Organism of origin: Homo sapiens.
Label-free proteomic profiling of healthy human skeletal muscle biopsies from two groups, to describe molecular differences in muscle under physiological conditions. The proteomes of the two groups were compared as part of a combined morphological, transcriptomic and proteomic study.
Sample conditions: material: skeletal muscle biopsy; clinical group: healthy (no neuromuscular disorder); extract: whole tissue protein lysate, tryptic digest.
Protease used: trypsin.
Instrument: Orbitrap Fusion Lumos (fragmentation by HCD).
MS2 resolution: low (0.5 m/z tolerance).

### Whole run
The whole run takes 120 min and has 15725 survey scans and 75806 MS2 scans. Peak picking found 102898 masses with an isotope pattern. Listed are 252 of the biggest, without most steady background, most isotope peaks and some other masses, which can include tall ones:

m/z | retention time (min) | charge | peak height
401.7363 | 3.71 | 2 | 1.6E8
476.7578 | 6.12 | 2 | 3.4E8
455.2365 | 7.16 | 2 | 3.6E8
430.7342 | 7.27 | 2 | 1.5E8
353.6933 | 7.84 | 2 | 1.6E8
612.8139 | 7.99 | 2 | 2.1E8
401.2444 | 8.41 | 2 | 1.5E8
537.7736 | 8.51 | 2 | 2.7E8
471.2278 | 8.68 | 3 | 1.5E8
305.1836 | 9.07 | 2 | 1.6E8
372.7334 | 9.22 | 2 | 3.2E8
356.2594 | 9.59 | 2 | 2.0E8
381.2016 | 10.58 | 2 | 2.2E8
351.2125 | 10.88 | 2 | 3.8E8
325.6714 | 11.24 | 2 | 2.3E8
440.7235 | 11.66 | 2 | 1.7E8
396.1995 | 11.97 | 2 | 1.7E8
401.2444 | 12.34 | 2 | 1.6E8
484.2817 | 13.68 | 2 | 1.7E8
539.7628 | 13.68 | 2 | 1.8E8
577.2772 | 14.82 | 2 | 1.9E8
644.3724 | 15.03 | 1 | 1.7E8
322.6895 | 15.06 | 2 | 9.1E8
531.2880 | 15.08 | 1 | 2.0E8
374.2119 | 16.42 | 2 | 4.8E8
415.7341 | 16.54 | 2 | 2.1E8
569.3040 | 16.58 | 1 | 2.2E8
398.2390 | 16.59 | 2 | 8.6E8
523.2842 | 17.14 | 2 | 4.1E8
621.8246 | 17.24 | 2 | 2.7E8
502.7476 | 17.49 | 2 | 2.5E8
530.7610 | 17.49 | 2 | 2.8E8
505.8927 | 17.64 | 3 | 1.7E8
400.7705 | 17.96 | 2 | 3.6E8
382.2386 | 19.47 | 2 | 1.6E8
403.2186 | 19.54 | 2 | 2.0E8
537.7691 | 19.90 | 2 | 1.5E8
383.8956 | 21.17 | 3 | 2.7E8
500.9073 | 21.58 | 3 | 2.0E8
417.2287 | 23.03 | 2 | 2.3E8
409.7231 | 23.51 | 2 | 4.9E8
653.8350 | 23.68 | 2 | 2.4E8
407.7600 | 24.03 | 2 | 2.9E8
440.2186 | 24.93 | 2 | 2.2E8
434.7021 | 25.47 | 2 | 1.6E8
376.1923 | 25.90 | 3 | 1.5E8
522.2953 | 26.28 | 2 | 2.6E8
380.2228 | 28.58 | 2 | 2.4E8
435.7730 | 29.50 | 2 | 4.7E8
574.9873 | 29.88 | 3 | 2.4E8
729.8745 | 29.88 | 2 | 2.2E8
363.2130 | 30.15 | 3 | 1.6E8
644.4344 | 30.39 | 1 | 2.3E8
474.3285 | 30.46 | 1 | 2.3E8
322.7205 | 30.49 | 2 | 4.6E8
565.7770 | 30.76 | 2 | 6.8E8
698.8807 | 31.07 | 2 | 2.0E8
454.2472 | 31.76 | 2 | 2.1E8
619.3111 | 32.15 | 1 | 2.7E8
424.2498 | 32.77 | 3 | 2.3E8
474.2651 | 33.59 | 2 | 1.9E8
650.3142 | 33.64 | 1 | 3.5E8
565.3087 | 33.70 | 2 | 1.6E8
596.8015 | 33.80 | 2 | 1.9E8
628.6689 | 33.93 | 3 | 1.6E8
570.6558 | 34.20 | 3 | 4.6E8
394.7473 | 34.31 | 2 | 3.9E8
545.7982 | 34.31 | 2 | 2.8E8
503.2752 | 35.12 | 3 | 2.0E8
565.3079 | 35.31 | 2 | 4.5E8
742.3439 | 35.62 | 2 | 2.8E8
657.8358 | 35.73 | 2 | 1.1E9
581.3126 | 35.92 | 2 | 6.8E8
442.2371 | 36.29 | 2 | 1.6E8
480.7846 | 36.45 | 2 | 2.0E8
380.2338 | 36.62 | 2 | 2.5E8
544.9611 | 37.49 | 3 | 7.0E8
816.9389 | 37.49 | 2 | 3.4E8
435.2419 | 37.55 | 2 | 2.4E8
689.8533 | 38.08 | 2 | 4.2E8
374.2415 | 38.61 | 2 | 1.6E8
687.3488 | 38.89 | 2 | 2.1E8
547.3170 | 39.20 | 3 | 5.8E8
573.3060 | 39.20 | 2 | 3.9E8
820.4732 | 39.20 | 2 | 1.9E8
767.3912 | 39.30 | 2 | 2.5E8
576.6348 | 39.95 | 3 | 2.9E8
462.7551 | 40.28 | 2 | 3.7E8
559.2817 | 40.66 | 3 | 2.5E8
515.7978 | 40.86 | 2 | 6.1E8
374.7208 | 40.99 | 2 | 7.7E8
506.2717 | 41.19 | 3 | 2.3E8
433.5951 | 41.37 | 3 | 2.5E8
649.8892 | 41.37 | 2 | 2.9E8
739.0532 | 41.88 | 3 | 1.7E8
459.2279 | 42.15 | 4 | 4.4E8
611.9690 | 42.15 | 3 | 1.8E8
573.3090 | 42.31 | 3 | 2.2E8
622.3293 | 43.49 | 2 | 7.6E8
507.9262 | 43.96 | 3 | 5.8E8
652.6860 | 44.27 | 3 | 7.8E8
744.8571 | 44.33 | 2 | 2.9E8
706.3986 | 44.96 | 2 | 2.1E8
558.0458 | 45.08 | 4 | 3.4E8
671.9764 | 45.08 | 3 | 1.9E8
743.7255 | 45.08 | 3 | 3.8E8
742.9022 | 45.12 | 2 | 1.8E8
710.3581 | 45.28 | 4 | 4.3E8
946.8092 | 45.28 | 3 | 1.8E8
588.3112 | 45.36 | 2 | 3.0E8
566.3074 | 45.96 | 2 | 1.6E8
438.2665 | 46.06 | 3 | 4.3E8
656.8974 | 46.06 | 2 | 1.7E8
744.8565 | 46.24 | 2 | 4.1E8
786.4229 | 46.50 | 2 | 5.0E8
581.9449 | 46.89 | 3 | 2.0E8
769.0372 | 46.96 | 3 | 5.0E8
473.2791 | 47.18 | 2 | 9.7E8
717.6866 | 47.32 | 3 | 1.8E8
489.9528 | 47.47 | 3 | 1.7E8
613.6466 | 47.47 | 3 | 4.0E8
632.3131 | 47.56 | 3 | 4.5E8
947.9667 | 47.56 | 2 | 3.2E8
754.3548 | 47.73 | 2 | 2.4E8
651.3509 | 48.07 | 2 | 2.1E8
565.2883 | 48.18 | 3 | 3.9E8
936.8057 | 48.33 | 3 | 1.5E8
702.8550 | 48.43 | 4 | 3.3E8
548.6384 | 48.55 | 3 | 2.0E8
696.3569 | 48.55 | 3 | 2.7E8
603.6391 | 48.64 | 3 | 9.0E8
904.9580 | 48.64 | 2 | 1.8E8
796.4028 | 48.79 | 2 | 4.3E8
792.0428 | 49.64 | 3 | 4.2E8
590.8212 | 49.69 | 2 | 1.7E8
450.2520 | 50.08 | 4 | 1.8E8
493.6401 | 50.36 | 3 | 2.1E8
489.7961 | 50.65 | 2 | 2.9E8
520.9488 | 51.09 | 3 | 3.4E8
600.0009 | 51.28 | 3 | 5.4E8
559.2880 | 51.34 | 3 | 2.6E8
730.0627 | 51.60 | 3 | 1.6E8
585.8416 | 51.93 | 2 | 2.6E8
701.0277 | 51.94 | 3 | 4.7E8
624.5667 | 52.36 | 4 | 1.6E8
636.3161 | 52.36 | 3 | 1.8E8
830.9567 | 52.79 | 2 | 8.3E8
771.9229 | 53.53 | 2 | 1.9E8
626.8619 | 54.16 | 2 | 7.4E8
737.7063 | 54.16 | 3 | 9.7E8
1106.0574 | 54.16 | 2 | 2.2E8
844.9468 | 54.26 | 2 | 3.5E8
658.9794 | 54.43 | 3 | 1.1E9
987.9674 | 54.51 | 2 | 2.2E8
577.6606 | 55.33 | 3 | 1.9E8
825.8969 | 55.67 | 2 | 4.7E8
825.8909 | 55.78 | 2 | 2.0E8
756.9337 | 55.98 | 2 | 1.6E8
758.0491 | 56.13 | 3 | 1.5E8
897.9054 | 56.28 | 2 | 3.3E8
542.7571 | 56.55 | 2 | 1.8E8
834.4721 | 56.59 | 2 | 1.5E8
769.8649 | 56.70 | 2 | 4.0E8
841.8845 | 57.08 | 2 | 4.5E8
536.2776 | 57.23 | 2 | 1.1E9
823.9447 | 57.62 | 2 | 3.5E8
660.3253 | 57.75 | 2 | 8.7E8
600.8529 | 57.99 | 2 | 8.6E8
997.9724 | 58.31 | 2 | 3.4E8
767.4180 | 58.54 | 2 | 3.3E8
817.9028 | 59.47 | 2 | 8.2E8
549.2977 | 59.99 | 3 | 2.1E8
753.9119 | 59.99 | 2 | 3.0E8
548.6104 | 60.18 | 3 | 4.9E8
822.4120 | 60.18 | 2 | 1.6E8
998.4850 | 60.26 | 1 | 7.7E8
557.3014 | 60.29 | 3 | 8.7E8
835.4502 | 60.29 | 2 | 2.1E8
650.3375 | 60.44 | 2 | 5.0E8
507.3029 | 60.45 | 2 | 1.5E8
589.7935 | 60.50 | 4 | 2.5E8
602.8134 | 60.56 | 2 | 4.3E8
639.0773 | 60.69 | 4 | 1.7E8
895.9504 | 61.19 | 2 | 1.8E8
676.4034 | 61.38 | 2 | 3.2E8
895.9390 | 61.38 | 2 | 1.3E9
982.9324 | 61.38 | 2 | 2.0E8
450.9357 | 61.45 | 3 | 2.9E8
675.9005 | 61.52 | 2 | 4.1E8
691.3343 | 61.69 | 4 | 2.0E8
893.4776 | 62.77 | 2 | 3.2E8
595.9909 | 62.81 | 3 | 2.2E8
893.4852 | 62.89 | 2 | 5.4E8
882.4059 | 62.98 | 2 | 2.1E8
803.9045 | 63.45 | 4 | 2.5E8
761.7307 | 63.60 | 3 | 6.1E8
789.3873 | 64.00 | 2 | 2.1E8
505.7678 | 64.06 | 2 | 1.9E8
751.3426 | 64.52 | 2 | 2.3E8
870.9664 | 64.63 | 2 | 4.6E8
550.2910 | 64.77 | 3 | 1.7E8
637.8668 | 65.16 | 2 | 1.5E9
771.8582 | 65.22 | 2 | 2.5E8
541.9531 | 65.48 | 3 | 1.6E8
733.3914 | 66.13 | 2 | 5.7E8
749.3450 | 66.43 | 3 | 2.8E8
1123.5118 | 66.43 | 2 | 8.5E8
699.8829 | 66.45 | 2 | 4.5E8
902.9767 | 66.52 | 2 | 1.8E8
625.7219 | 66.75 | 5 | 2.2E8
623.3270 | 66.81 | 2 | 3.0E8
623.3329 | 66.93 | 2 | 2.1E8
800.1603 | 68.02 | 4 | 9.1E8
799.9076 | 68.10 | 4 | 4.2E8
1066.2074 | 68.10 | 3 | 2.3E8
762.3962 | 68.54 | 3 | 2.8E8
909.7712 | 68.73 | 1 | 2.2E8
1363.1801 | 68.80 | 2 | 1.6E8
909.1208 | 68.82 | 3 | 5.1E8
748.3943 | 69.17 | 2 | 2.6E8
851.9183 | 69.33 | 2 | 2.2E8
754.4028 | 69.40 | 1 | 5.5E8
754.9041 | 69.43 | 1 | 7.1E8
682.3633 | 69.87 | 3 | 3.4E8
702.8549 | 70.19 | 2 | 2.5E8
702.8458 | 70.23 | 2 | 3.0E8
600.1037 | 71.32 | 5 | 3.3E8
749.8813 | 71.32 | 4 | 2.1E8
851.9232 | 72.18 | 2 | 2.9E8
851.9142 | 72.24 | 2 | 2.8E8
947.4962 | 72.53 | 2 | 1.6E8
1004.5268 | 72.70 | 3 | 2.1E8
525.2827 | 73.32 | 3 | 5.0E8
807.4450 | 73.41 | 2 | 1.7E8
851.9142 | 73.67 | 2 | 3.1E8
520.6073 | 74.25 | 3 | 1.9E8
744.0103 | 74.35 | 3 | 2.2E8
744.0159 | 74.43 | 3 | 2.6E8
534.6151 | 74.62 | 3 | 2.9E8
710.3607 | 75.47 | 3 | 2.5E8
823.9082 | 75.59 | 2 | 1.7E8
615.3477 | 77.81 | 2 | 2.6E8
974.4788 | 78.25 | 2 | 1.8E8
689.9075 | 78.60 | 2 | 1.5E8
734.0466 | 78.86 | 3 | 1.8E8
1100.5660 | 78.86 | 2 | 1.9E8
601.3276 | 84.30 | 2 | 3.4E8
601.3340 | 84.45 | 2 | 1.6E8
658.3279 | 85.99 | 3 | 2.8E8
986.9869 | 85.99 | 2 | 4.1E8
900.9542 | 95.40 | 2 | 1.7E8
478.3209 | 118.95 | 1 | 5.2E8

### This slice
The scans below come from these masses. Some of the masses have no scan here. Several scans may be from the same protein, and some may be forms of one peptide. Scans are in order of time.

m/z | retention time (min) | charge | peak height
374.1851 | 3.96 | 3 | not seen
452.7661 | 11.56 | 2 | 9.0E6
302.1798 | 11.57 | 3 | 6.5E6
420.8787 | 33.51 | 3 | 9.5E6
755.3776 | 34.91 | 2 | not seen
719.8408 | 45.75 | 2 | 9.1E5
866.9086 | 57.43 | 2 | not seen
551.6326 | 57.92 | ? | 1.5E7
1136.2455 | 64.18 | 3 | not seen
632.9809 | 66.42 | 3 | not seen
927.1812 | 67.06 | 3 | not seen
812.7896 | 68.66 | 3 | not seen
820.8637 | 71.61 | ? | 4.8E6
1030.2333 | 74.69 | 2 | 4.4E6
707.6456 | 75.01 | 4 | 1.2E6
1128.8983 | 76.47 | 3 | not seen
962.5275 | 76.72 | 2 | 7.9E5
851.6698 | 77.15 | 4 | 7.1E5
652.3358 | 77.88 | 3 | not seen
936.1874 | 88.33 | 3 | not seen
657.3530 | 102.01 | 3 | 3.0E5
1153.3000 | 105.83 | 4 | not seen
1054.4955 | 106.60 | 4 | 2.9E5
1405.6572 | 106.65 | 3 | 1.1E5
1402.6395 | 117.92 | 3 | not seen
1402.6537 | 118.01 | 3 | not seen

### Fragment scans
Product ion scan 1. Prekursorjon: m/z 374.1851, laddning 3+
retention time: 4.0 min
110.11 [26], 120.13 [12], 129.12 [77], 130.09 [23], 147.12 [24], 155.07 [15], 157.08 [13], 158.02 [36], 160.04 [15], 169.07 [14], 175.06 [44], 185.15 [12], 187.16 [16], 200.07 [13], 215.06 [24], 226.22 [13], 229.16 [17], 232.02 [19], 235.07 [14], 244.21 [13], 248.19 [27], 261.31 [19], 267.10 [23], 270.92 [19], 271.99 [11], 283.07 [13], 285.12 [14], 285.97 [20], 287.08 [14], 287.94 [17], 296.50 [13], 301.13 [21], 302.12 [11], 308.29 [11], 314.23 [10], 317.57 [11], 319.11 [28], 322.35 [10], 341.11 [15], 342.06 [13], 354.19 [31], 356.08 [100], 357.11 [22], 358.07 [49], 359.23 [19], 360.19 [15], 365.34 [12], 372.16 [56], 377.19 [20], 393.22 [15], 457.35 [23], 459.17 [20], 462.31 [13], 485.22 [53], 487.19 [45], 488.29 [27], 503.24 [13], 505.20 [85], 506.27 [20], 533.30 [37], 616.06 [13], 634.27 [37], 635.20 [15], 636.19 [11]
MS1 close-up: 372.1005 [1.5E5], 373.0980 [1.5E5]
Matches:
#1 GDKAIMEGSGR (near certain)
Fragment ions: {"157.08": "y1-H2O", "175.06": "y1", "215.06": "y2-NH3", "232.02": "y2", "283.07": "b3-H2O", "301.13": "b3", "319.11": "y3", "354.19": "b4-H2O", "372.16": "b4", "485.22": "b5", "505.20": "y5", "506.27": "y5 iso1"}

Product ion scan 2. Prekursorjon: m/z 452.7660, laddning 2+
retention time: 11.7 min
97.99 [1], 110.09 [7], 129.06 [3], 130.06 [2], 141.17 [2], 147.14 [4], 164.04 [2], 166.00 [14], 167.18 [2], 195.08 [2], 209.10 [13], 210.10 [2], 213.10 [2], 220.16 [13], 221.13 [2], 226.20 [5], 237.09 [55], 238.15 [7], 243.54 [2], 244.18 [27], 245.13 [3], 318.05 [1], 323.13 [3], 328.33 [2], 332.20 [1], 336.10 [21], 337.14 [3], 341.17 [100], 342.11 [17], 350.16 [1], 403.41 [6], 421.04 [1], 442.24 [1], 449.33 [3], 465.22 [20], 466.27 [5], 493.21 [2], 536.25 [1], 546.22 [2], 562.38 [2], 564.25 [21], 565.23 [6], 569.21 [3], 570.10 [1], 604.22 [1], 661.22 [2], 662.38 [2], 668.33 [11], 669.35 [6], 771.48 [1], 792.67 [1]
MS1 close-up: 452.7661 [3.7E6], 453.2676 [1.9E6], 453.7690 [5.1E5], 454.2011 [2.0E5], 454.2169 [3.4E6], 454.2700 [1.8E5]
Matches:
#1 VHVIDPPK (near certain)
Fragment ions: {"110.09": "Imm-H", "129.06": "y1-H2O", "147.14": "y1", "209.10": "a2", "226.20": "y2-H2O", "237.09": "b2", "244.18": "y2", "323.13": "y3-H2O", "336.10": "b3", "341.17": "y3", "403.41": "y7²⁺", "449.33": "b4", "546.22": "b5-H2O", "564.25": "b5", "565.23": "b5 iso1", "569.21": "y5", "570.10": "y5 iso1", "661.22": "b6", "668.33": "y6", "669.35": "y6 iso1"}

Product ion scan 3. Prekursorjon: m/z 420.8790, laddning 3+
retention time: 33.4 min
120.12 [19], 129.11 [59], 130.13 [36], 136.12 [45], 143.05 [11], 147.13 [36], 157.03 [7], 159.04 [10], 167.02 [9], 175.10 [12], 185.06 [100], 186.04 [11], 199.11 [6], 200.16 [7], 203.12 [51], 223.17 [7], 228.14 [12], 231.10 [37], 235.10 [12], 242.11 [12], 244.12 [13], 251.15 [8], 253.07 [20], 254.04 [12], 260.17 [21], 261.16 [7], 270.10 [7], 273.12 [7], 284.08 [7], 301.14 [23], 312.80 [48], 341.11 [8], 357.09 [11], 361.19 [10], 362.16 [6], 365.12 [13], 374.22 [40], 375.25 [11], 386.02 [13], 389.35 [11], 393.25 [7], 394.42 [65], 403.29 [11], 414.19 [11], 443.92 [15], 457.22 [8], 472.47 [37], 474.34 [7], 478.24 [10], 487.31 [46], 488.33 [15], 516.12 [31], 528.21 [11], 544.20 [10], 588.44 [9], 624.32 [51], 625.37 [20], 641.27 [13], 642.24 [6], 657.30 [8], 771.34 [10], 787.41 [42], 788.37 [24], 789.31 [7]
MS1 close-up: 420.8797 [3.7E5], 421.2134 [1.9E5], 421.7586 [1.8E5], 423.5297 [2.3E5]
Matches:
#1 DDSGVYHINLK (near certain)
Fragment ions: {"129.11": "y1-H2O", "136.12": "Imm-Y", "147.13": "y1", "203.12": "a2", "231.10": "b2", "244.12": "y4²⁺", "260.17": "y2", "312.80": "y5²⁺", "357.09": "b4-H2O", "374.22": "y3", "375.25": "y3 iso1", "394.42": "y6²⁺", "443.92": "y7²⁺", "472.47": "y8²⁺", "474.34": "b5", "487.31": "y4", "488.33": "y4 iso1", "516.12": "y9²⁺", "624.32": "y5", "625.37": "y5 iso1", "787.41": "y6", "788.37": "y6 iso1"}

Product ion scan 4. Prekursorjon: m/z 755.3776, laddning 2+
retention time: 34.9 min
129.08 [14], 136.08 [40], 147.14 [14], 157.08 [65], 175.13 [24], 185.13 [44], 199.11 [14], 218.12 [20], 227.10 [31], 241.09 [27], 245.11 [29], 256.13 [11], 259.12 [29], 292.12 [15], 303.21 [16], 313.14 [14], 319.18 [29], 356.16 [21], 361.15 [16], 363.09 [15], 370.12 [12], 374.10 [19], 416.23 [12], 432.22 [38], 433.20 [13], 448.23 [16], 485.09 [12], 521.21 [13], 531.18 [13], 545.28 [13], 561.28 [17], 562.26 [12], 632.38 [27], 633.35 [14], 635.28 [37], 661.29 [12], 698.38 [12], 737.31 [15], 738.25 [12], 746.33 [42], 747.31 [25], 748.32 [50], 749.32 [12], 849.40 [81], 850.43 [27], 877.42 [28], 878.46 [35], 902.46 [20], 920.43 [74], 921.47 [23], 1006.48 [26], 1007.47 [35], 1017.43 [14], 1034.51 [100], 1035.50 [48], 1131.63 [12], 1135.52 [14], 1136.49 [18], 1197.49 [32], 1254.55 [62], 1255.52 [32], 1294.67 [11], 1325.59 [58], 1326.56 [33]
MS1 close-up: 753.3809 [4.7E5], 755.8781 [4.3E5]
Matches:
#1 AIAGYNATLNC(cam)SVR (near certain)
Fragment ions: {"136.08": "Imm-Y", "157.08": "a2 or y1-H2O", "175.13": "y1", "185.13": "b2", "256.13": "b3", "313.14": "b4", "361.15": "y3", "448.23": "a5", "521.21": "y4", "635.28": "y5", "661.29": "b7", "746.33": "precursor-H2O²⁺", "748.32": "y6", "749.32": "y6 iso1", "849.40": "y7", "850.43": "y7 iso1", "902.46": "y8-H2O", "920.43": "y8", "921.47": "y8 iso1", "1017.43": "y9-NH3", "1034.51": "y9", "1035.50": "y9 iso1", "1197.49": "y10", "1254.55": "y11", "1255.52": "y11 iso1", "1325.59": "y12", "1326.56": "y12 iso1"}

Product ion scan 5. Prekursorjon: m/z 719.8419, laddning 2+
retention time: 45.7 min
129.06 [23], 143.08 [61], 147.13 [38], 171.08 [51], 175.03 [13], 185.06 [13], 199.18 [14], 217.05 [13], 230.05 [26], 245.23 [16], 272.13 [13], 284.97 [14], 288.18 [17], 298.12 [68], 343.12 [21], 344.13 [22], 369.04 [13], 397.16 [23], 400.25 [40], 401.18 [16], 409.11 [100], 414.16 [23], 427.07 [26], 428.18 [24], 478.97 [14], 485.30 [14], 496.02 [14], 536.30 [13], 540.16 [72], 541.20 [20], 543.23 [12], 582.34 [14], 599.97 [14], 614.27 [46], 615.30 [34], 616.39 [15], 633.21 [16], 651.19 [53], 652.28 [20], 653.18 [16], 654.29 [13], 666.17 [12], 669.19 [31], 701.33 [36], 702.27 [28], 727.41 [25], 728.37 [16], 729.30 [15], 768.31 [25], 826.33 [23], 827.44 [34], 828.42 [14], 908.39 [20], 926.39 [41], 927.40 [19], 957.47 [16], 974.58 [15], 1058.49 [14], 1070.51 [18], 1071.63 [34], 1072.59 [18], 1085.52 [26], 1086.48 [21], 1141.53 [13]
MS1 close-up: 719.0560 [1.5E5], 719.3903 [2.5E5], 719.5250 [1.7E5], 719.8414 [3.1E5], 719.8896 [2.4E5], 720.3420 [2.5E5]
Matches:
#1 AVNDLGTVEIEC(triox)K (very likely)
Fragment ions: {"129.06": "y1-H2O", "143.08": "a2", "147.13": "y1", "171.08": "b2", "298.12": "y2", "400.25": "b4", "401.18": "b4 iso1", "409.11": "y3-H2O", "427.07": "y3", "485.30": "a5", "540.16": "y4", "541.20": "y4 iso1", "651.19": "y5-H2O", "652.28": "y5-H2O iso1", "669.19": "y5", "768.31": "y6", "908.39": "y8-H2O", "926.39": "y8", "927.40": "y8 iso1", "1141.53": "b11"}

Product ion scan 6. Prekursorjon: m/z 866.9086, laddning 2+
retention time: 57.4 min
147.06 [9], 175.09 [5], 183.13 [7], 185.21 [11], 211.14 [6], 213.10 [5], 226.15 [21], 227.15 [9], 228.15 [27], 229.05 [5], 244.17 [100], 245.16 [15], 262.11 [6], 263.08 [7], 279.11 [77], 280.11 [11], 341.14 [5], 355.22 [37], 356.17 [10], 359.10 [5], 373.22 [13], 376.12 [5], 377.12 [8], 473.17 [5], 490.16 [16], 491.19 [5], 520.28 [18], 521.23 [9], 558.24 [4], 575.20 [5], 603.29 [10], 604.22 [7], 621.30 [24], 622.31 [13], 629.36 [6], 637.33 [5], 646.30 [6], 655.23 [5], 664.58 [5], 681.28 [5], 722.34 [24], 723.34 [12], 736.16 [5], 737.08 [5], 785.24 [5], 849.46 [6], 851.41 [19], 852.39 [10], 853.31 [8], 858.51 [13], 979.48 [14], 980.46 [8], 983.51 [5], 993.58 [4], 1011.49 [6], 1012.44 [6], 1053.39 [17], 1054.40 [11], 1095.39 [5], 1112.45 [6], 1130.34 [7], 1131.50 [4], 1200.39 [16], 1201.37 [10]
Matches:
#1 LNFDLC(triox)KETTFEPK (very likely)
Fragment ions: {"147.06": "y1", "211.14": "b2-NH3", "226.15": "y2-H2O", "228.15": "b2", "244.17": "y2", "355.22": "y3-H2O", "373.22": "y3", "473.17": "b4-NH3", "490.16": "b4", "491.19": "b4 iso1", "520.28": "y4", "603.29": "b5", "621.30": "y5", "722.34": "y6", "723.34": "y6 iso1", "851.41": "y7", "852.39": "y7 iso1", "979.48": "y8", "980.46": "y8 iso1", "983.51": "a8", "1011.49": "b8", "1095.39": "b9-NH3"}

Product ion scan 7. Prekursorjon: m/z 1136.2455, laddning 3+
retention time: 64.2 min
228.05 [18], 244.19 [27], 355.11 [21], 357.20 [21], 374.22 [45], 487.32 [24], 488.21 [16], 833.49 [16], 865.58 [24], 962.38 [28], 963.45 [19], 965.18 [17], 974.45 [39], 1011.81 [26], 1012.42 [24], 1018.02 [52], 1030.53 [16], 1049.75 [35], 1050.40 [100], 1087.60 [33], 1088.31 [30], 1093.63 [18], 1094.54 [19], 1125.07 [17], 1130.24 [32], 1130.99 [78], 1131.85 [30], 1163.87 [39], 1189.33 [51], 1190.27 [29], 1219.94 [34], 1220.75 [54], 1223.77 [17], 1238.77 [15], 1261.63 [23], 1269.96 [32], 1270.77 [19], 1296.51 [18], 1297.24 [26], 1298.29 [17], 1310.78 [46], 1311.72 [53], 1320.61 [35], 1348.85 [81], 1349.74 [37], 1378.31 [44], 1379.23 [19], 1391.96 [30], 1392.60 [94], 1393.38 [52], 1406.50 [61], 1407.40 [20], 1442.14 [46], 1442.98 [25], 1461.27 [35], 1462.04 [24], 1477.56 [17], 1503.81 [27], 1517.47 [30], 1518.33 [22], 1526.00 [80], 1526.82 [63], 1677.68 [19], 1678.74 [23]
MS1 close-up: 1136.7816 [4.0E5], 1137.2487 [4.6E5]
Relative to scan 3, the neutral mass is about 2146.10 Da heavier. Shared peaks include scan 3's y3, y4 and y4²⁺.
Matches:
#1 IRTESYPDSSTLVIDIAERDDSGVYHINLK (very likely)
Fragment ions: {"244.19": "y4²⁺", "357.20": "y3-NH3", "374.22": "y3", "487.32": "y4", "865.58": "y15²⁺", "962.38": "b8", "963.45": "b8 iso1", "974.45": "b26³⁺", "1030.53": "y9", "1087.60": "b29³⁺", "1130.24": "precursor-H2O³⁺", "1189.33": "b21²⁺", "1310.78": "b24²⁺", "1392.60": "b25²⁺", "1517.47": "b27²⁺", "1677.68": "b15", "1678.74": "b15 iso1"}

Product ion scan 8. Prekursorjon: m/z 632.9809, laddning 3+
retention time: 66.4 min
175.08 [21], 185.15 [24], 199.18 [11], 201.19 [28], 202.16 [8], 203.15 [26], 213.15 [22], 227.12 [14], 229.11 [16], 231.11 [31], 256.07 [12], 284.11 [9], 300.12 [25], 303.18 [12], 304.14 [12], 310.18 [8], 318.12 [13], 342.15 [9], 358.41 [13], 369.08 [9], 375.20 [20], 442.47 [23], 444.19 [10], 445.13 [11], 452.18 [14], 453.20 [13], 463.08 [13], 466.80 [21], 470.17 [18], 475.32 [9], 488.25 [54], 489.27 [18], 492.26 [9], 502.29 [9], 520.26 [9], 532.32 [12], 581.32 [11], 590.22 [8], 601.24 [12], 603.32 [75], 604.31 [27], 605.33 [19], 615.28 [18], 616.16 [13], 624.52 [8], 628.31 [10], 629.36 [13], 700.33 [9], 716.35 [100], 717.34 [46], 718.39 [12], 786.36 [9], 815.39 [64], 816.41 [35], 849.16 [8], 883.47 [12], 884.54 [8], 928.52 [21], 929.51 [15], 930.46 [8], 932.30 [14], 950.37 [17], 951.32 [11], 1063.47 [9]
Matches:
#1 TESYPDSSTLVIDIAER at M+1 (near certain)
Fragment ions: {"175.08": "y1", "203.15": "a2", "231.11": "b2", "300.12": "b3-H2O", "304.14": "y2", "318.12": "b3", "375.20": "y3", "488.25": "y4", "489.27": "y4 iso1", "532.32": "b10-H2O²⁺", "603.32": "y5", "604.31": "y5 iso1", "716.35": "y6", "717.34": "y6 iso1", "815.39": "y7", "816.41": "y7 iso1", "928.52": "y8", "929.51": "y8 iso1", "950.37": "b9-H2O", "951.32": "b9-H2O iso1", "1063.47": "b10-H2O"}

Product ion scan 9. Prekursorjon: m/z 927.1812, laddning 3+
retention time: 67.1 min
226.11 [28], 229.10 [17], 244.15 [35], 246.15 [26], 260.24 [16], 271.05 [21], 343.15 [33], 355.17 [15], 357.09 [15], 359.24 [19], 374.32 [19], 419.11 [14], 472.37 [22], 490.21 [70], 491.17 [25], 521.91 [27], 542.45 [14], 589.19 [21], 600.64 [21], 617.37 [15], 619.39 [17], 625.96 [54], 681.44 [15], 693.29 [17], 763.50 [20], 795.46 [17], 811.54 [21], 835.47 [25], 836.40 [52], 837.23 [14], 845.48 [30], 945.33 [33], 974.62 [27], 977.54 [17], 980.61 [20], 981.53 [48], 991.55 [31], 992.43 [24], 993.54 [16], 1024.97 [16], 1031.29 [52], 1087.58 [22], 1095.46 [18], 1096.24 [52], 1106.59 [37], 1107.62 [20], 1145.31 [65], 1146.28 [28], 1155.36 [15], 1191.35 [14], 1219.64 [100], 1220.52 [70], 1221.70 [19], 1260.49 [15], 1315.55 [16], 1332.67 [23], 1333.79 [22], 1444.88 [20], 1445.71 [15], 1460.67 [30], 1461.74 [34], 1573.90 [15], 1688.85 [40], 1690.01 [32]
Matches:
#1 VDKFVETASIDIQ(deam)IIDRPGPPQIVK (toss-up)
#2 VDKFVETASIDIQIIDRPGPPQIVK at M+1 (long shot)
#3 VDKFVETASIDIQIIDRPGPPQ(deam)IVK (long shot)
Fragment ions for the first candidate: {"229.10": "y2-NH3", "244.15": "y4²⁺", "246.15": "y2", "343.15": "b3", "359.24": "y3", "490.21": "b4", "491.17": "b4 iso1", "589.19": "b5", "681.44": "y6", "835.47": "y8", "836.40": "y15-H2O²⁺", "845.48": "y15²⁺", "945.33": "y17²⁺", "974.62": "y9-NH3", "977.54": "b9", "981.53": "y18²⁺", "991.55": "y9", "992.43": "y9 iso1", "1031.29": "y19²⁺", "1087.58": "y20-NH3²⁺ or y20-H2O²⁺", "1096.24": "y20²⁺", "1106.59": "y10", "1107.62": "y10 iso1", "1145.31": "y21²⁺", "1219.64": "y11", "1220.52": "y11 iso1", "1332.67": "y12", "1333.79": "y12 iso1", "1461.74": "y13"}

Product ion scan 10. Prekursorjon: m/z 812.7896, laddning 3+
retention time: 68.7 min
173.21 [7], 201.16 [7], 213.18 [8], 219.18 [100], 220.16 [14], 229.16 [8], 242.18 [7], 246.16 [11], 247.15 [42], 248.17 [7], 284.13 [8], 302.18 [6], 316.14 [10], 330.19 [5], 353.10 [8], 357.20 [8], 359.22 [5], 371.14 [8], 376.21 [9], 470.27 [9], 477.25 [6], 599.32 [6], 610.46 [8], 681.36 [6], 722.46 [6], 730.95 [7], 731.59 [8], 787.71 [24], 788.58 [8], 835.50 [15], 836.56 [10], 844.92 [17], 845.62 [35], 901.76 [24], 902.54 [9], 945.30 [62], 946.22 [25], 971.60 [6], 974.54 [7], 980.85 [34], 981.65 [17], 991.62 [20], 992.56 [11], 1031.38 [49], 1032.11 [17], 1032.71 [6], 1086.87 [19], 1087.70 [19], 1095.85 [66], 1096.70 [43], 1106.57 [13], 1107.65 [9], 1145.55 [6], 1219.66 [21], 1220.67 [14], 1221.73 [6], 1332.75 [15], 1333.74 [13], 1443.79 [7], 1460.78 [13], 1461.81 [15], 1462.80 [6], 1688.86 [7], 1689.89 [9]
Matches:
#1 FVETASIDIQIIDRPGPPQIVK (near certain)
Fragment ions: {"219.18": "a2", "229.16": "y2-NH3 or b2-H2O", "246.16": "y2", "247.15": "b2", "359.22": "y3", "376.21": "b3", "470.27": "y4-NH3", "477.25": "b4", "610.46": "y11²⁺", "681.36": "y6", "787.71": "y14²⁺", "835.50": "y8", "836.56": "y8 iso1", "844.92": "y15²⁺", "901.76": "y16²⁺", "945.30": "y17²⁺", "971.60": "y18-H2O²⁺", "974.54": "y9-NH3", "980.85": "y18²⁺", "991.62": "y9", "992.56": "y9 iso1", "1031.38": "y19²⁺", "1095.85": "y20²⁺", "1106.57": "y10", "1107.65": "y10 iso1", "1219.66": "y11", "1220.67": "y11 iso1", "1332.75": "y12", "1333.74": "y12 iso1", "1443.79": "y13-NH3", "1460.78": "y13", "1461.81": "y13 iso1", "1688.86": "y15"}

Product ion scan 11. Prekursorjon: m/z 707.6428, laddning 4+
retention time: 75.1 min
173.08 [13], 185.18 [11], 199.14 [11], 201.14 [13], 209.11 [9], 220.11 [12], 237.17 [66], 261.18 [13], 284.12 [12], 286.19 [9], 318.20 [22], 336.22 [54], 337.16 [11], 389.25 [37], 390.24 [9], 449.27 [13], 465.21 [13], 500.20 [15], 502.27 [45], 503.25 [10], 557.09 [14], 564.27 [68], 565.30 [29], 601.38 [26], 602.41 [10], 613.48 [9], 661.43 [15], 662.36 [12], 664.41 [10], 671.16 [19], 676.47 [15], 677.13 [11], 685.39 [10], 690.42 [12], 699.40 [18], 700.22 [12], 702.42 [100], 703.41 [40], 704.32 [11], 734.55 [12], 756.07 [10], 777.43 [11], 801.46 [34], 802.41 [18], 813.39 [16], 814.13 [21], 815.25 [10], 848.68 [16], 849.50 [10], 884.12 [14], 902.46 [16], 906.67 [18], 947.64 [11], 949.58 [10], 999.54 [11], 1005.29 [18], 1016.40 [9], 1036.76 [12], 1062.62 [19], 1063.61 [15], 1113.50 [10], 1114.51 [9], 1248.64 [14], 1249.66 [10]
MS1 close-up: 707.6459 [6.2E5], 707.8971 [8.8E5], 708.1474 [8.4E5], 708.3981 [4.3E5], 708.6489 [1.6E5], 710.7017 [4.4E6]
Against scan 2, this peptide measures about 1923.02 Da heavier. Recurring here: that scan's b2, b3, b4, b5 and b6.
Matches:
#1 VHVIDPPKIILDGLDADNTVTVIAGNK (near certain)
Fragment ions: {"209.11": "a2", "237.17": "b2", "261.18": "y2", "318.20": "y3", "336.22": "b3", "389.25": "y4", "390.24": "y4 iso1", "449.27": "b4", "502.27": "y5", "503.25": "y5 iso1", "557.09": "b10²⁺", "564.27": "b5", "565.30": "b5 iso1", "601.38": "y6", "602.41": "y6 iso1", "613.48": "b11²⁺", "661.43": "b6", "671.16": "b12²⁺", "685.39": "y7-NH3", "699.40": "b13²⁺", "702.42": "y7", "703.41": "y7 iso1", "756.07": "b14²⁺", "801.46": "y8", "802.41": "y8 iso1", "813.39": "b15²⁺", "902.46": "y9", "906.67": "b17²⁺", "999.54": "b9 or y10-NH3"}

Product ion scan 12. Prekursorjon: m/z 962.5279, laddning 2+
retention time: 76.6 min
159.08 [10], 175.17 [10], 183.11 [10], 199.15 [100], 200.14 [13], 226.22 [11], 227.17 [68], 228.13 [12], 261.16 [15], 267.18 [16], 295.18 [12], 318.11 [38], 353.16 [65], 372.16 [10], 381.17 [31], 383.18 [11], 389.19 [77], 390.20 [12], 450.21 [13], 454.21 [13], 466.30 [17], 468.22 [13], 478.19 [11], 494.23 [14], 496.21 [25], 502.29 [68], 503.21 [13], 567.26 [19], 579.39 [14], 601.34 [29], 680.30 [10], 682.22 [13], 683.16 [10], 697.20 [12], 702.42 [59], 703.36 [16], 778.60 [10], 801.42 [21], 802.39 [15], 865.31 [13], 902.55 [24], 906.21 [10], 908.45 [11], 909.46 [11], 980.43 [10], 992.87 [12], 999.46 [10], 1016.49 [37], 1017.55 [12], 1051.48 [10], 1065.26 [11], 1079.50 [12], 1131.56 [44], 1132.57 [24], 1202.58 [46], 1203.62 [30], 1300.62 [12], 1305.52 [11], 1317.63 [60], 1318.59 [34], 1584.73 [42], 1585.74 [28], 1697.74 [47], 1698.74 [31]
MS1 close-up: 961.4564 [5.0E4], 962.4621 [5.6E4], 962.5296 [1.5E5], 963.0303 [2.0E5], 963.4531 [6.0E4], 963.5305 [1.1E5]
Against scan 11, the neutral mass is about 903.50 Da lighter. The peaks in common include scan 11's y2, y3, y4, y5, y6, y7, y8 and y9.
Matches:
#1 IILD(-h2o)GLDADNTVTVIAGNK (very likely)
Fragment ions: {"199.15": "a2", "227.17": "b2", "261.16": "y2", "318.11": "y3", "372.16": "y4-NH3", "389.19": "y4", "390.20": "y4 iso1", "466.30": "a5", "494.23": "b5", "502.29": "y5", "503.21": "y5 iso1", "579.39": "a6", "601.34": "y6", "702.42": "y7", "703.36": "y7 iso1", "801.42": "y8", "902.55": "y9", "906.21": "y18²⁺", "908.45": "b9", "999.46": "y10-NH3", "1016.49": "y10", "1017.55": "y10 iso1", "1131.56": "y11", "1132.57": "y11 iso1", "1202.58": "y12", "1203.62": "y12 iso1", "1300.62": "y13-NH3", "1317.63": "y13", "1318.59": "y13 iso1", "1584.73": "y16", "1585.74": "y16 iso1", "1697.74": "y17", "1698.74": "y17 iso1"}

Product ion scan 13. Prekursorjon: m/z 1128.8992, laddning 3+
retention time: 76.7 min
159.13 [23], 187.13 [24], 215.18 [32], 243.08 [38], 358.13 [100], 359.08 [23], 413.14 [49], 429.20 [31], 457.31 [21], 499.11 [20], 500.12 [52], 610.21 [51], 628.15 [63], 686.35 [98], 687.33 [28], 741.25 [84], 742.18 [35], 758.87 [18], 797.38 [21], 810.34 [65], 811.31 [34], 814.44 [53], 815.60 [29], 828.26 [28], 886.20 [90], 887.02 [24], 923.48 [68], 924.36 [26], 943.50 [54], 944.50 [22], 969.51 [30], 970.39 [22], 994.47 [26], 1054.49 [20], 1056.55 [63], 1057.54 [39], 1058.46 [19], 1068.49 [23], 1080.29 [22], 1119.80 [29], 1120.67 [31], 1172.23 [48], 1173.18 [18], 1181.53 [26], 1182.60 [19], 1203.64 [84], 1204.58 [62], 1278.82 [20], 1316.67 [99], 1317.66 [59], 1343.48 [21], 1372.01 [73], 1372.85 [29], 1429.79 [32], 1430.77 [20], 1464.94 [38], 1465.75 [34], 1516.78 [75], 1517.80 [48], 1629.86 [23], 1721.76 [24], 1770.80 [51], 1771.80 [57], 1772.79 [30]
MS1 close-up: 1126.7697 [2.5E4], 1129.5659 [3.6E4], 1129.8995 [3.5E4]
Matches:
#1 IEDVWGENVALTWTPPKDD(-h2o)GNAAITGYTIQK (long shot)
#2 IEDVWGENVALTWTPPKD(-h2o)DGNAAITGYTIQK (long shot)
These differ only in where the modification sits.
Fragment ions for the first candidate: {"159.13": "Imm-W", "215.18": "a2", "243.08": "b2", "358.13": "b3", "359.08": "b3 iso1", "457.31": "b4", "810.34": "y7", "811.31": "y7 iso1", "886.20": "y17²⁺", "923.48": "y8", "924.36": "y8 iso1", "943.50": "b8", "944.50": "b8 iso1", "994.47": "y9", "1080.29": "y20²⁺", "1172.23": "y22²⁺", "1278.82": "y24²⁺", "1343.48": "y25²⁺", "1372.01": "y26²⁺", "1464.94": "y27²⁺", "1770.80": "y17", "1771.80": "y17 iso1"}

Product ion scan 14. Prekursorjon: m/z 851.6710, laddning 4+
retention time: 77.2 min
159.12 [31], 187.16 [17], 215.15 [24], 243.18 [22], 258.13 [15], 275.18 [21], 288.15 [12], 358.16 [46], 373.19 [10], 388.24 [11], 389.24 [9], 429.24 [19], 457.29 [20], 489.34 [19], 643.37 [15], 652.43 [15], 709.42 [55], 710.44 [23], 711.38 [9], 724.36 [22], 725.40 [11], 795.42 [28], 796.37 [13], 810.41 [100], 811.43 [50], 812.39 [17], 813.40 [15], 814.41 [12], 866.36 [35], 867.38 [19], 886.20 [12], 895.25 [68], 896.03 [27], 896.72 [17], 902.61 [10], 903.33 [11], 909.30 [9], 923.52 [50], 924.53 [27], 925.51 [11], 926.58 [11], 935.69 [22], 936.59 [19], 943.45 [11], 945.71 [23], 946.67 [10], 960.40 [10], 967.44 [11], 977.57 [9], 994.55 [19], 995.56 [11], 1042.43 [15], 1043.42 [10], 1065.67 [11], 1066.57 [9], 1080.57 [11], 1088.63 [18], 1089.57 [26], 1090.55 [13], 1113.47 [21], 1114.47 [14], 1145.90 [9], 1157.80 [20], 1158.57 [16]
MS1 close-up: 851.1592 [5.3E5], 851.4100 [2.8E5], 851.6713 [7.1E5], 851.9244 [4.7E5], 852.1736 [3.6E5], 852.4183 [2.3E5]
Matches:
#1 IEDVWGENVALTWTPPKDDGN(deam)AAITGYTIQK (likely)
Fragment ions: {"159.12": "Imm-W", "215.15": "a2", "243.18": "b2", "258.13": "y2-NH3", "275.18": "y2", "358.16": "b3", "388.24": "y3", "429.24": "a4", "457.29": "b4", "489.34": "y4", "643.37": "b5", "652.43": "y5", "709.42": "y6", "710.44": "y6 iso1", "810.41": "y7", "811.43": "y7 iso1", "895.25": "y17²⁺", "923.52": "y8", "924.53": "y8 iso1", "943.45": "b8", "977.57": "y9-NH3", "994.55": "y9", "995.56": "y9 iso1", "1042.43": "b9", "1043.42": "b9 iso1", "1065.67": "y10", "1066.57": "y10 iso1", "1089.57": "y20²⁺", "1113.47": "b10", "1114.47": "b10 iso1"}

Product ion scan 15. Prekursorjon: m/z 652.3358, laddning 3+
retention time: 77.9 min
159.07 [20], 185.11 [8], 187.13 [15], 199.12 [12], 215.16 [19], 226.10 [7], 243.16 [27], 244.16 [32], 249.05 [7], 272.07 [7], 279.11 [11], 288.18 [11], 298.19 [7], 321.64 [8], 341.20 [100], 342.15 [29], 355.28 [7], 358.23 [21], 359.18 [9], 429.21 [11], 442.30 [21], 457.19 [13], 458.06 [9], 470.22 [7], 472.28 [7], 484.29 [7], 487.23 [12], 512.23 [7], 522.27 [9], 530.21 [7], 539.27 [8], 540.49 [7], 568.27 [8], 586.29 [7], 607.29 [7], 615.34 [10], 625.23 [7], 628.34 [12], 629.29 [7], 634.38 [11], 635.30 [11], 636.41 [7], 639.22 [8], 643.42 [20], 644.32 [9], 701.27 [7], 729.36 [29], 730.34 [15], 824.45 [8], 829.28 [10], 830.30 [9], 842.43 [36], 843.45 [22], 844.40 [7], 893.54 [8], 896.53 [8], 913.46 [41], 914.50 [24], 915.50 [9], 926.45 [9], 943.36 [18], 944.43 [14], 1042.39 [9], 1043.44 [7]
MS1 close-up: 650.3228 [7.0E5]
Matches:
#1 IEDVWGENVALTWTPPK (near certain)
Fragment ions: {"159.07": "Imm-W", "215.16": "a2", "243.16": "b2", "244.16": "y2", "341.20": "y3", "358.23": "b3", "429.21": "a4", "442.30": "y4", "457.19": "b4", "472.28": "b8²⁺", "615.34": "a5", "625.23": "b5-H2O", "628.34": "y5", "643.42": "b5", "644.32": "b5 iso1", "729.36": "y6", "730.34": "y6 iso1", "824.45": "y7-H2O", "829.28": "b7", "842.43": "y7", "843.45": "y7 iso1", "913.46": "y8", "914.50": "y8 iso1", "943.36": "b8", "1042.39": "b9", "1043.44": "b9 iso1"}

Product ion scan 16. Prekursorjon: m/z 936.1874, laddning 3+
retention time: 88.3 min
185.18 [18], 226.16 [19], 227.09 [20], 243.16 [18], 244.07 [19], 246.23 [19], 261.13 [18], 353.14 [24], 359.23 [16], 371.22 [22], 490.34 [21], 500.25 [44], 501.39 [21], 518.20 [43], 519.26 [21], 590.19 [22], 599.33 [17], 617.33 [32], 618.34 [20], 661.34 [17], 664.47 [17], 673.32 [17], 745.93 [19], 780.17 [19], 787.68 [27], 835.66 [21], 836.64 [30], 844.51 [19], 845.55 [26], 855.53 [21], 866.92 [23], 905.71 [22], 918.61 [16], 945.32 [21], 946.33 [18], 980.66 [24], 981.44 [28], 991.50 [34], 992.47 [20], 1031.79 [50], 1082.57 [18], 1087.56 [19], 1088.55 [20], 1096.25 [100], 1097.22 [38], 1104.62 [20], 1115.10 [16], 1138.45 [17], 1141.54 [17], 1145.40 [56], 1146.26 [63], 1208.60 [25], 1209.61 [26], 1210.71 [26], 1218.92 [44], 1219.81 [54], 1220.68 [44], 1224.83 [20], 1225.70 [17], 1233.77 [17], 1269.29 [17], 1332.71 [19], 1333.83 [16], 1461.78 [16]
Relative to scan 10, the neutral mass is about 370.19 Da heavier. The peaks in common include scan 10's y3, y8, y9, y11, y12, y14²⁺, y17²⁺ and y18²⁺. Shifted by that mass: that scan's b2 to 617.33 (b5 here).
Matches:
#1 (fo)-VDKFVETASIDIQIIDRPGPPQIVK (very likely)
Fragment ions: {"243.16": "b2", "246.23": "y2", "353.14": "b3-H2O", "359.23": "y3", "371.22": "b3", "500.25": "b4-H2O", "518.20": "b4", "599.33": "b5-H2O", "617.33": "b5", "664.47": "y6-NH3", "787.68": "y14²⁺", "835.66": "y8", "918.61": "b8", "945.32": "y17²⁺", "980.66": "y18²⁺", "991.50": "y9", "992.47": "y9 iso1", "1088.55": "y10-H2O", "1145.40": "y21²⁺", "1218.92": "y22²⁺", "1219.81": "y11", "1220.68": "y11 iso1", "1224.83": "b22²⁺", "1233.77": "b11", "1332.71": "y12", "1333.83": "y12 iso1"}

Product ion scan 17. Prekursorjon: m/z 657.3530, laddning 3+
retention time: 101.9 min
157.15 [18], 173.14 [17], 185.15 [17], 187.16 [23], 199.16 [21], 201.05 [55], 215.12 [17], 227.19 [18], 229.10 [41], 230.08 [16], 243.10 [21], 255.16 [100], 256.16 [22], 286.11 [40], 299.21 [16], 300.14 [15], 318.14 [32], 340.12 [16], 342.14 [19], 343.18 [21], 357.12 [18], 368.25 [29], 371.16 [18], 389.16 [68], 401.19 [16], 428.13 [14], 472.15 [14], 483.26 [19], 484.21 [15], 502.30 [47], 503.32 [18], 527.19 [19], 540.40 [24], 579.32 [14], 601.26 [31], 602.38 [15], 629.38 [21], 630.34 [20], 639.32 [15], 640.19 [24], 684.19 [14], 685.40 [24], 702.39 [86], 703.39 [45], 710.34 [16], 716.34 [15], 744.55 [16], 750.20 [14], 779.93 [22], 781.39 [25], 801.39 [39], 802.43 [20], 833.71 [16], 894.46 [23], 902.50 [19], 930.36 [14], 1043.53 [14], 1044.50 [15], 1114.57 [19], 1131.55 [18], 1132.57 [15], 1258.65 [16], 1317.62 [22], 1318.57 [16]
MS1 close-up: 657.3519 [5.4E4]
Compared with scan 12, the neutral mass is about 46.00 Da heavier. The peaks in common include that scan's y4, y5, y6, y7, y8, y9, y11 and y13. Shifted by that mass: that scan's b5 to 540.40.
Matches:
#1 (fo)-IILDGLDADNTVTVIAGNK (very likely)
Fragment ions: {"227.19": "a2", "243.10": "y2-H2O", "255.16": "b2", "318.14": "y3", "368.25": "b3", "371.16": "y4-H2O", "389.16": "y4", "401.19": "y8²⁺", "483.26": "b4", "502.30": "y5", "503.32": "y5 iso1", "540.40": "b5", "601.26": "y6", "602.38": "y6 iso1", "685.40": "b13²⁺ or y7-NH3", "702.39": "y7", "703.39": "y7 iso1", "716.34": "y14²⁺", "744.55": "y15²⁺", "801.39": "y8", "802.43": "y8 iso1", "902.50": "y9", "1114.57": "y11-NH3", "1131.55": "y11", "1132.57": "y11 iso1", "1317.62": "y13", "1318.57": "y13 iso1"}

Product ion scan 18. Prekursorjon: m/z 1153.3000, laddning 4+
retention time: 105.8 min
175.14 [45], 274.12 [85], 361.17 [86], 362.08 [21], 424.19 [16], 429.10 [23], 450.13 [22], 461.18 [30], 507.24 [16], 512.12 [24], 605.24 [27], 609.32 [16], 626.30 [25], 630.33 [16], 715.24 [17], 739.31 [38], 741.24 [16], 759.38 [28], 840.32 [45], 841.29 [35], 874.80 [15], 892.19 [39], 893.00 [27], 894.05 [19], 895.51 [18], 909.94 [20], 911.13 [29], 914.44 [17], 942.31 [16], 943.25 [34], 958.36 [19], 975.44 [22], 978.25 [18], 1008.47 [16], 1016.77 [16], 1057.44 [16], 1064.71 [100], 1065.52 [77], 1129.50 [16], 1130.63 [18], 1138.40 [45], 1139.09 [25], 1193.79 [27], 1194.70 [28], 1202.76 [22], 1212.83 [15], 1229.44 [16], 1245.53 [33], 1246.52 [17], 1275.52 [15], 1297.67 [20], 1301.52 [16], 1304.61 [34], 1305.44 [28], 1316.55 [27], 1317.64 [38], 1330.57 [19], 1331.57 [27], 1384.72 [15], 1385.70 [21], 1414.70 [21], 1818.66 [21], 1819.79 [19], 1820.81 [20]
Matches:
#1 IYKNPVYEDFDFSEAPMFTQPLVNTYAIAGYNATLNC(triox)SVR (toss-up)
Fragment ions: {"175.14": "y1", "274.12": "y2", "361.17": "y3", "362.08": "y3 iso1", "512.12": "y4", "626.30": "y5", "715.24": "b6 or y13²⁺", "739.31": "y6", "840.32": "y7", "909.94": "b15²⁺", "958.36": "b16²⁺", "1008.47": "y9-NH3", "1245.53": "y11", "1246.52": "y11 iso1", "1316.55": "y12", "1384.72": "b11", "1414.70": "b24-H2O²⁺", "1818.66": "b15", "1819.79": "b15 iso1"}

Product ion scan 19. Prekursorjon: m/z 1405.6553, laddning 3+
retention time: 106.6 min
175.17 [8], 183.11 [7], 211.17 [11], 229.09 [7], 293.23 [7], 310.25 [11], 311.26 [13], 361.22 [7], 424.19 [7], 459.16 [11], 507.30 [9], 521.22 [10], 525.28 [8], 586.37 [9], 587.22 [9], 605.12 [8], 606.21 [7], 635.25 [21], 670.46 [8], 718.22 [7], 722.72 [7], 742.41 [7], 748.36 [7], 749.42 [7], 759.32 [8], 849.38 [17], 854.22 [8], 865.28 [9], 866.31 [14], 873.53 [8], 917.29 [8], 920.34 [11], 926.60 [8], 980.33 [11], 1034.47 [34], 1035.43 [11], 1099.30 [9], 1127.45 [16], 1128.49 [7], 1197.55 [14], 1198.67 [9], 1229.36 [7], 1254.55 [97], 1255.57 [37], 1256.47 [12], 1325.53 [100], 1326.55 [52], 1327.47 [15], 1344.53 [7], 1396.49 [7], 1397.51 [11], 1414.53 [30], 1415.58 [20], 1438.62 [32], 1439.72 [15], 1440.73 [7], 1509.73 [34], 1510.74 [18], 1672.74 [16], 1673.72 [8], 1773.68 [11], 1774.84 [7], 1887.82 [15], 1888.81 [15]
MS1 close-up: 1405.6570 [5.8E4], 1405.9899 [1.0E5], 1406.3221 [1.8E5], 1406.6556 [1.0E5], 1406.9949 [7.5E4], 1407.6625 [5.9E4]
Against scan 4, the neutral mass is about 2705.20 Da heavier. Recurring here: scan 4's y5, y6, y7, y8, y9, y10, y11 and y12.
Matches:
#1 NPVYEDFDFSEAPMFTQPLVNTYAIAGYNATLNC(cam)SVR (near certain)
Fragment ions: {"175.17": "y1", "311.26": "b3", "361.22": "y3", "521.22": "y4", "635.25": "y5", "718.22": "b6", "748.36": "y6", "849.38": "y7", "865.28": "b7", "920.34": "y8", "980.33": "b8", "1034.47": "y9", "1035.43": "y9 iso1", "1099.30": "y20²⁺", "1127.45": "b9", "1128.49": "b9 iso1", "1197.55": "y10", "1198.67": "y10 iso1", "1254.55": "y11", "1255.57": "y11 iso1", "1325.53": "y12", "1326.55": "y12 iso1", "1344.53": "b23-H2O²⁺", "1396.49": "b12-H2O", "1397.51": "b12-NH3", "1414.53": "b12", "1415.58": "b12 iso1", "1438.62": "y13", "1439.72": "y13 iso1", "1509.73": "y14", "1510.74": "y14 iso1", "1672.74": "y15", "1673.72": "y15 iso1", "1773.68": "y16", "1774.84": "y16 iso1", "1887.82": "y17", "1888.81": "y17 iso1"}

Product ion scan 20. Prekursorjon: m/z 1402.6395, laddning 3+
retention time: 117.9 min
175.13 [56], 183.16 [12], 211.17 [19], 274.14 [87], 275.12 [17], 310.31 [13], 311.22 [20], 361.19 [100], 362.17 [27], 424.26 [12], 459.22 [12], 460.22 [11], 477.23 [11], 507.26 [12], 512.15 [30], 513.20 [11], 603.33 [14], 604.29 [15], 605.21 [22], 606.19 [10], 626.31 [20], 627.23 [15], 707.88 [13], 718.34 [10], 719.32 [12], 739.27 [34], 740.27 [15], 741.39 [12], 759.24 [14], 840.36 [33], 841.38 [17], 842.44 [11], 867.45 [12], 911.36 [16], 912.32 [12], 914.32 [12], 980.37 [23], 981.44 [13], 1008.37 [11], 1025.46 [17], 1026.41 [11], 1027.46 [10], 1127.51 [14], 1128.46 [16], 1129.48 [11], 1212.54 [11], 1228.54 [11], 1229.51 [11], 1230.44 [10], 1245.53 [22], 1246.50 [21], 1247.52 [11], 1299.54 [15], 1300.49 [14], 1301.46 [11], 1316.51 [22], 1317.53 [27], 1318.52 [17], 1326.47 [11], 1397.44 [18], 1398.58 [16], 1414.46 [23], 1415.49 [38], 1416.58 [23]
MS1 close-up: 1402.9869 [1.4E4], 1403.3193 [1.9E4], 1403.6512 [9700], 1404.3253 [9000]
Matches:
#1 NPVYEDFDFSEAPMFTQPLVNTYAIAGYNATLNC(triox)SVR (toss-up)
Fragment ions: {"175.13": "y1", "274.14": "y2", "311.22": "b3", "361.19": "y3", "362.17": "y3 iso1", "512.15": "y4", "513.20": "y4 iso1", "603.33": "b5", "626.31": "y5", "718.34": "b6", "739.27": "y6", "740.27": "y6 iso1", "840.36": "y7", "841.38": "y7 iso1", "911.36": "y8", "912.32": "y8 iso1", "980.37": "b8", "981.44": "b8 iso1", "1008.37": "y9-NH3", "1025.46": "y9", "1026.41": "y9 iso1", "1127.51": "b9", "1212.54": "b21-H2O²⁺", "1228.54": "y11-NH3", "1229.51": "y11-NH3 iso1", "1245.53": "y11", "1246.50": "y11 iso1", "1299.54": "y12-NH3", "1300.49": "y12-NH3 iso1", "1316.51": "y12", "1326.47": "b11-NH3", "1414.46": "b12"}

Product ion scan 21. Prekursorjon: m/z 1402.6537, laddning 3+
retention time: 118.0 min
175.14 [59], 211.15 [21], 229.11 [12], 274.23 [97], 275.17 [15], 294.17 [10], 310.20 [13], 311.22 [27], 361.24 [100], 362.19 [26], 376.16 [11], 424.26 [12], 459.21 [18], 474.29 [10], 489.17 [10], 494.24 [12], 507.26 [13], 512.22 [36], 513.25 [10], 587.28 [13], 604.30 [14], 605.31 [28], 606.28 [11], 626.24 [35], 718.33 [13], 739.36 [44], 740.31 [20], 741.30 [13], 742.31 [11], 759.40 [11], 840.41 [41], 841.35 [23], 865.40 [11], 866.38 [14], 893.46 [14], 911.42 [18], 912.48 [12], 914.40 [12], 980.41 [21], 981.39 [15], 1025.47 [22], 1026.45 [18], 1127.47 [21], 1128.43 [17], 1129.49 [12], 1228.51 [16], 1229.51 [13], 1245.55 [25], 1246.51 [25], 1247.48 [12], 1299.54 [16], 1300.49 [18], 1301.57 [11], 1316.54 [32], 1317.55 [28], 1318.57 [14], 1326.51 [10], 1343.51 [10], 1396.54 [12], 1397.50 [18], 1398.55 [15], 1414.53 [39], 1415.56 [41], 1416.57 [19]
Compared with scan 19, the neutral mass is about 9.00 Da lighter. Recurring here: scan 19's b3, b6, b7, b8, b9, b12, y1 and y3. Moved by the same mass: scan 19's y4 to 512.22, y5 to 626.24, y6 to 739.36, y7 to 840.41, y8 to 911.42.
Matches:
#1 NPVYEDFDFSEAPMFTQPLVNTYAIAGYNATLNC(triox)SVR (very likely)
Fragment ions: {"175.14": "y1", "274.23": "y2", "294.17": "b3-NH3", "311.22": "b3", "361.24": "y3", "362.19": "y3 iso1", "474.29": "b4", "494.24": "y4-H2O", "512.22": "y4", "513.25": "y4 iso1", "626.24": "y5", "718.33": "b6", "739.36": "y6", "740.31": "y6 iso1", "840.41": "y7", "841.35": "y7 iso1", "865.40": "b7", "893.46": "y8-H2O", "911.42": "y8", "912.48": "y8 iso1", "980.41": "b8", "981.39": "b8 iso1", "1025.47": "y9", "1026.45": "y9 iso1", "1127.47": "b9", "1128.43": "b9 iso1", "1228.51": "y11-NH3", "1229.51": "y11-NH3 iso1", "1245.55": "y11", "1299.54": "y12-NH3", "1316.54": "y12", "1317.55": "y12 iso1", "1326.51": "b11-NH3", "1343.51": "b11", "1396.54": "b12-H2O or y25²⁺", "1414.53": "b12", "1415.56": "b12 iso1"}

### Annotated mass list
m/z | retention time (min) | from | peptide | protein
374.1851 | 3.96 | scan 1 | GDKAIMEGSGR | MYBPC1
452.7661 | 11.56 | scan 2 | VHVIDPPK | MYBPC1
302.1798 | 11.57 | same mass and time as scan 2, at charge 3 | VHVIDPPK | MYBPC1
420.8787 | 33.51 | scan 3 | DDSGVYHINLK | MYBPC1
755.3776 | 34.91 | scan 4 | AIAGYNATLNC(cam)SVR | MYBPC1
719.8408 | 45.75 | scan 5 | AVNDLGTVEIEC(triox)K | MYBPC1
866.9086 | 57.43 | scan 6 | LNFDLC(triox)KETTFEPK | MYBPC1
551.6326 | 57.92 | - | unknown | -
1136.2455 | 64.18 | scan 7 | IRTESYPDSSTLVIDIAERDDSGVYHINLK | MYBPC1
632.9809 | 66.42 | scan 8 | TESYPDSSTLVIDIAER at M+1 | MYBPC1
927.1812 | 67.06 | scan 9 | VDKFVETASIDIQ(deam)IIDRPGPPQIVK (modification uncertain) | MYBPC1
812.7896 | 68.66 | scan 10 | FVETASIDIQIIDRPGPPQIVK | MYBPC1
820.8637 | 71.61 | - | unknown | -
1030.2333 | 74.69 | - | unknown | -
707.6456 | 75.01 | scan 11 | VHVIDPPKIILDGLDADNTVTVIAGNK | MYBPC1
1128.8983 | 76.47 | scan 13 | IEDVWGENVALTWTPPKDD(-h2o)GNAAITGYTIQK (only a guess) | MYBPC1, if the peptide is right
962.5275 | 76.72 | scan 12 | IILD(-h2o)GLDADNTVTVIAGNK | MYBPC1
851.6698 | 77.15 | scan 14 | IEDVWGENVALTWTPPKDDGN(deam)AAITGYTIQK (uncertain) | MYBPC1, if the peptide is right
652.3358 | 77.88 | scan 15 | IEDVWGENVALTWTPPK | MYBPC1
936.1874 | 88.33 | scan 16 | (fo)-VDKFVETASIDIQIIDRPGPPQIVK | MYBPC1
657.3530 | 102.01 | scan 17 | (fo)-IILDGLDADNTVTVIAGNK | MYBPC1
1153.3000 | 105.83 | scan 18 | IYKNPVYEDFDFSEAPMFTQPLVNTYAIAGYNATLNC(triox)SVR (only a guess) | MYBPC1, if the peptide is right
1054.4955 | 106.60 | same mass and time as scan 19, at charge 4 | NPVYEDFDFSEAPMFTQPLVNTYAIAGYNATLNC(cam)SVR | MYBPC1
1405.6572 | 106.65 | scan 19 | NPVYEDFDFSEAPMFTQPLVNTYAIAGYNATLNC(cam)SVR | MYBPC1
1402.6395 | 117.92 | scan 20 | NPVYEDFDFSEAPMFTQPLVNTYAIAGYNATLNC(triox)SVR (only a guess) | MYBPC1, if the peptide is right
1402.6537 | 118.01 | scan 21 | NPVYEDFDFSEAPMFTQPLVNTYAIAGYNATLNC(triox)SVR | MYBPC1

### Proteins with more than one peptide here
- Scans 1, 2, 3, 4, 5, 6, 7, 8, 9, 10, 11, 12, 15, 16, 17, 19 and 21: 14 peptides of Myosin-binding protein C, slow-type (MYBPC1, Q00872). These scans cover residues 516-542, 562-602, 669-682, 915-956, 1035-1071 and 1121-1133 of its 1141 residues. Scans 13, 14, 18 and 20 may belong here too.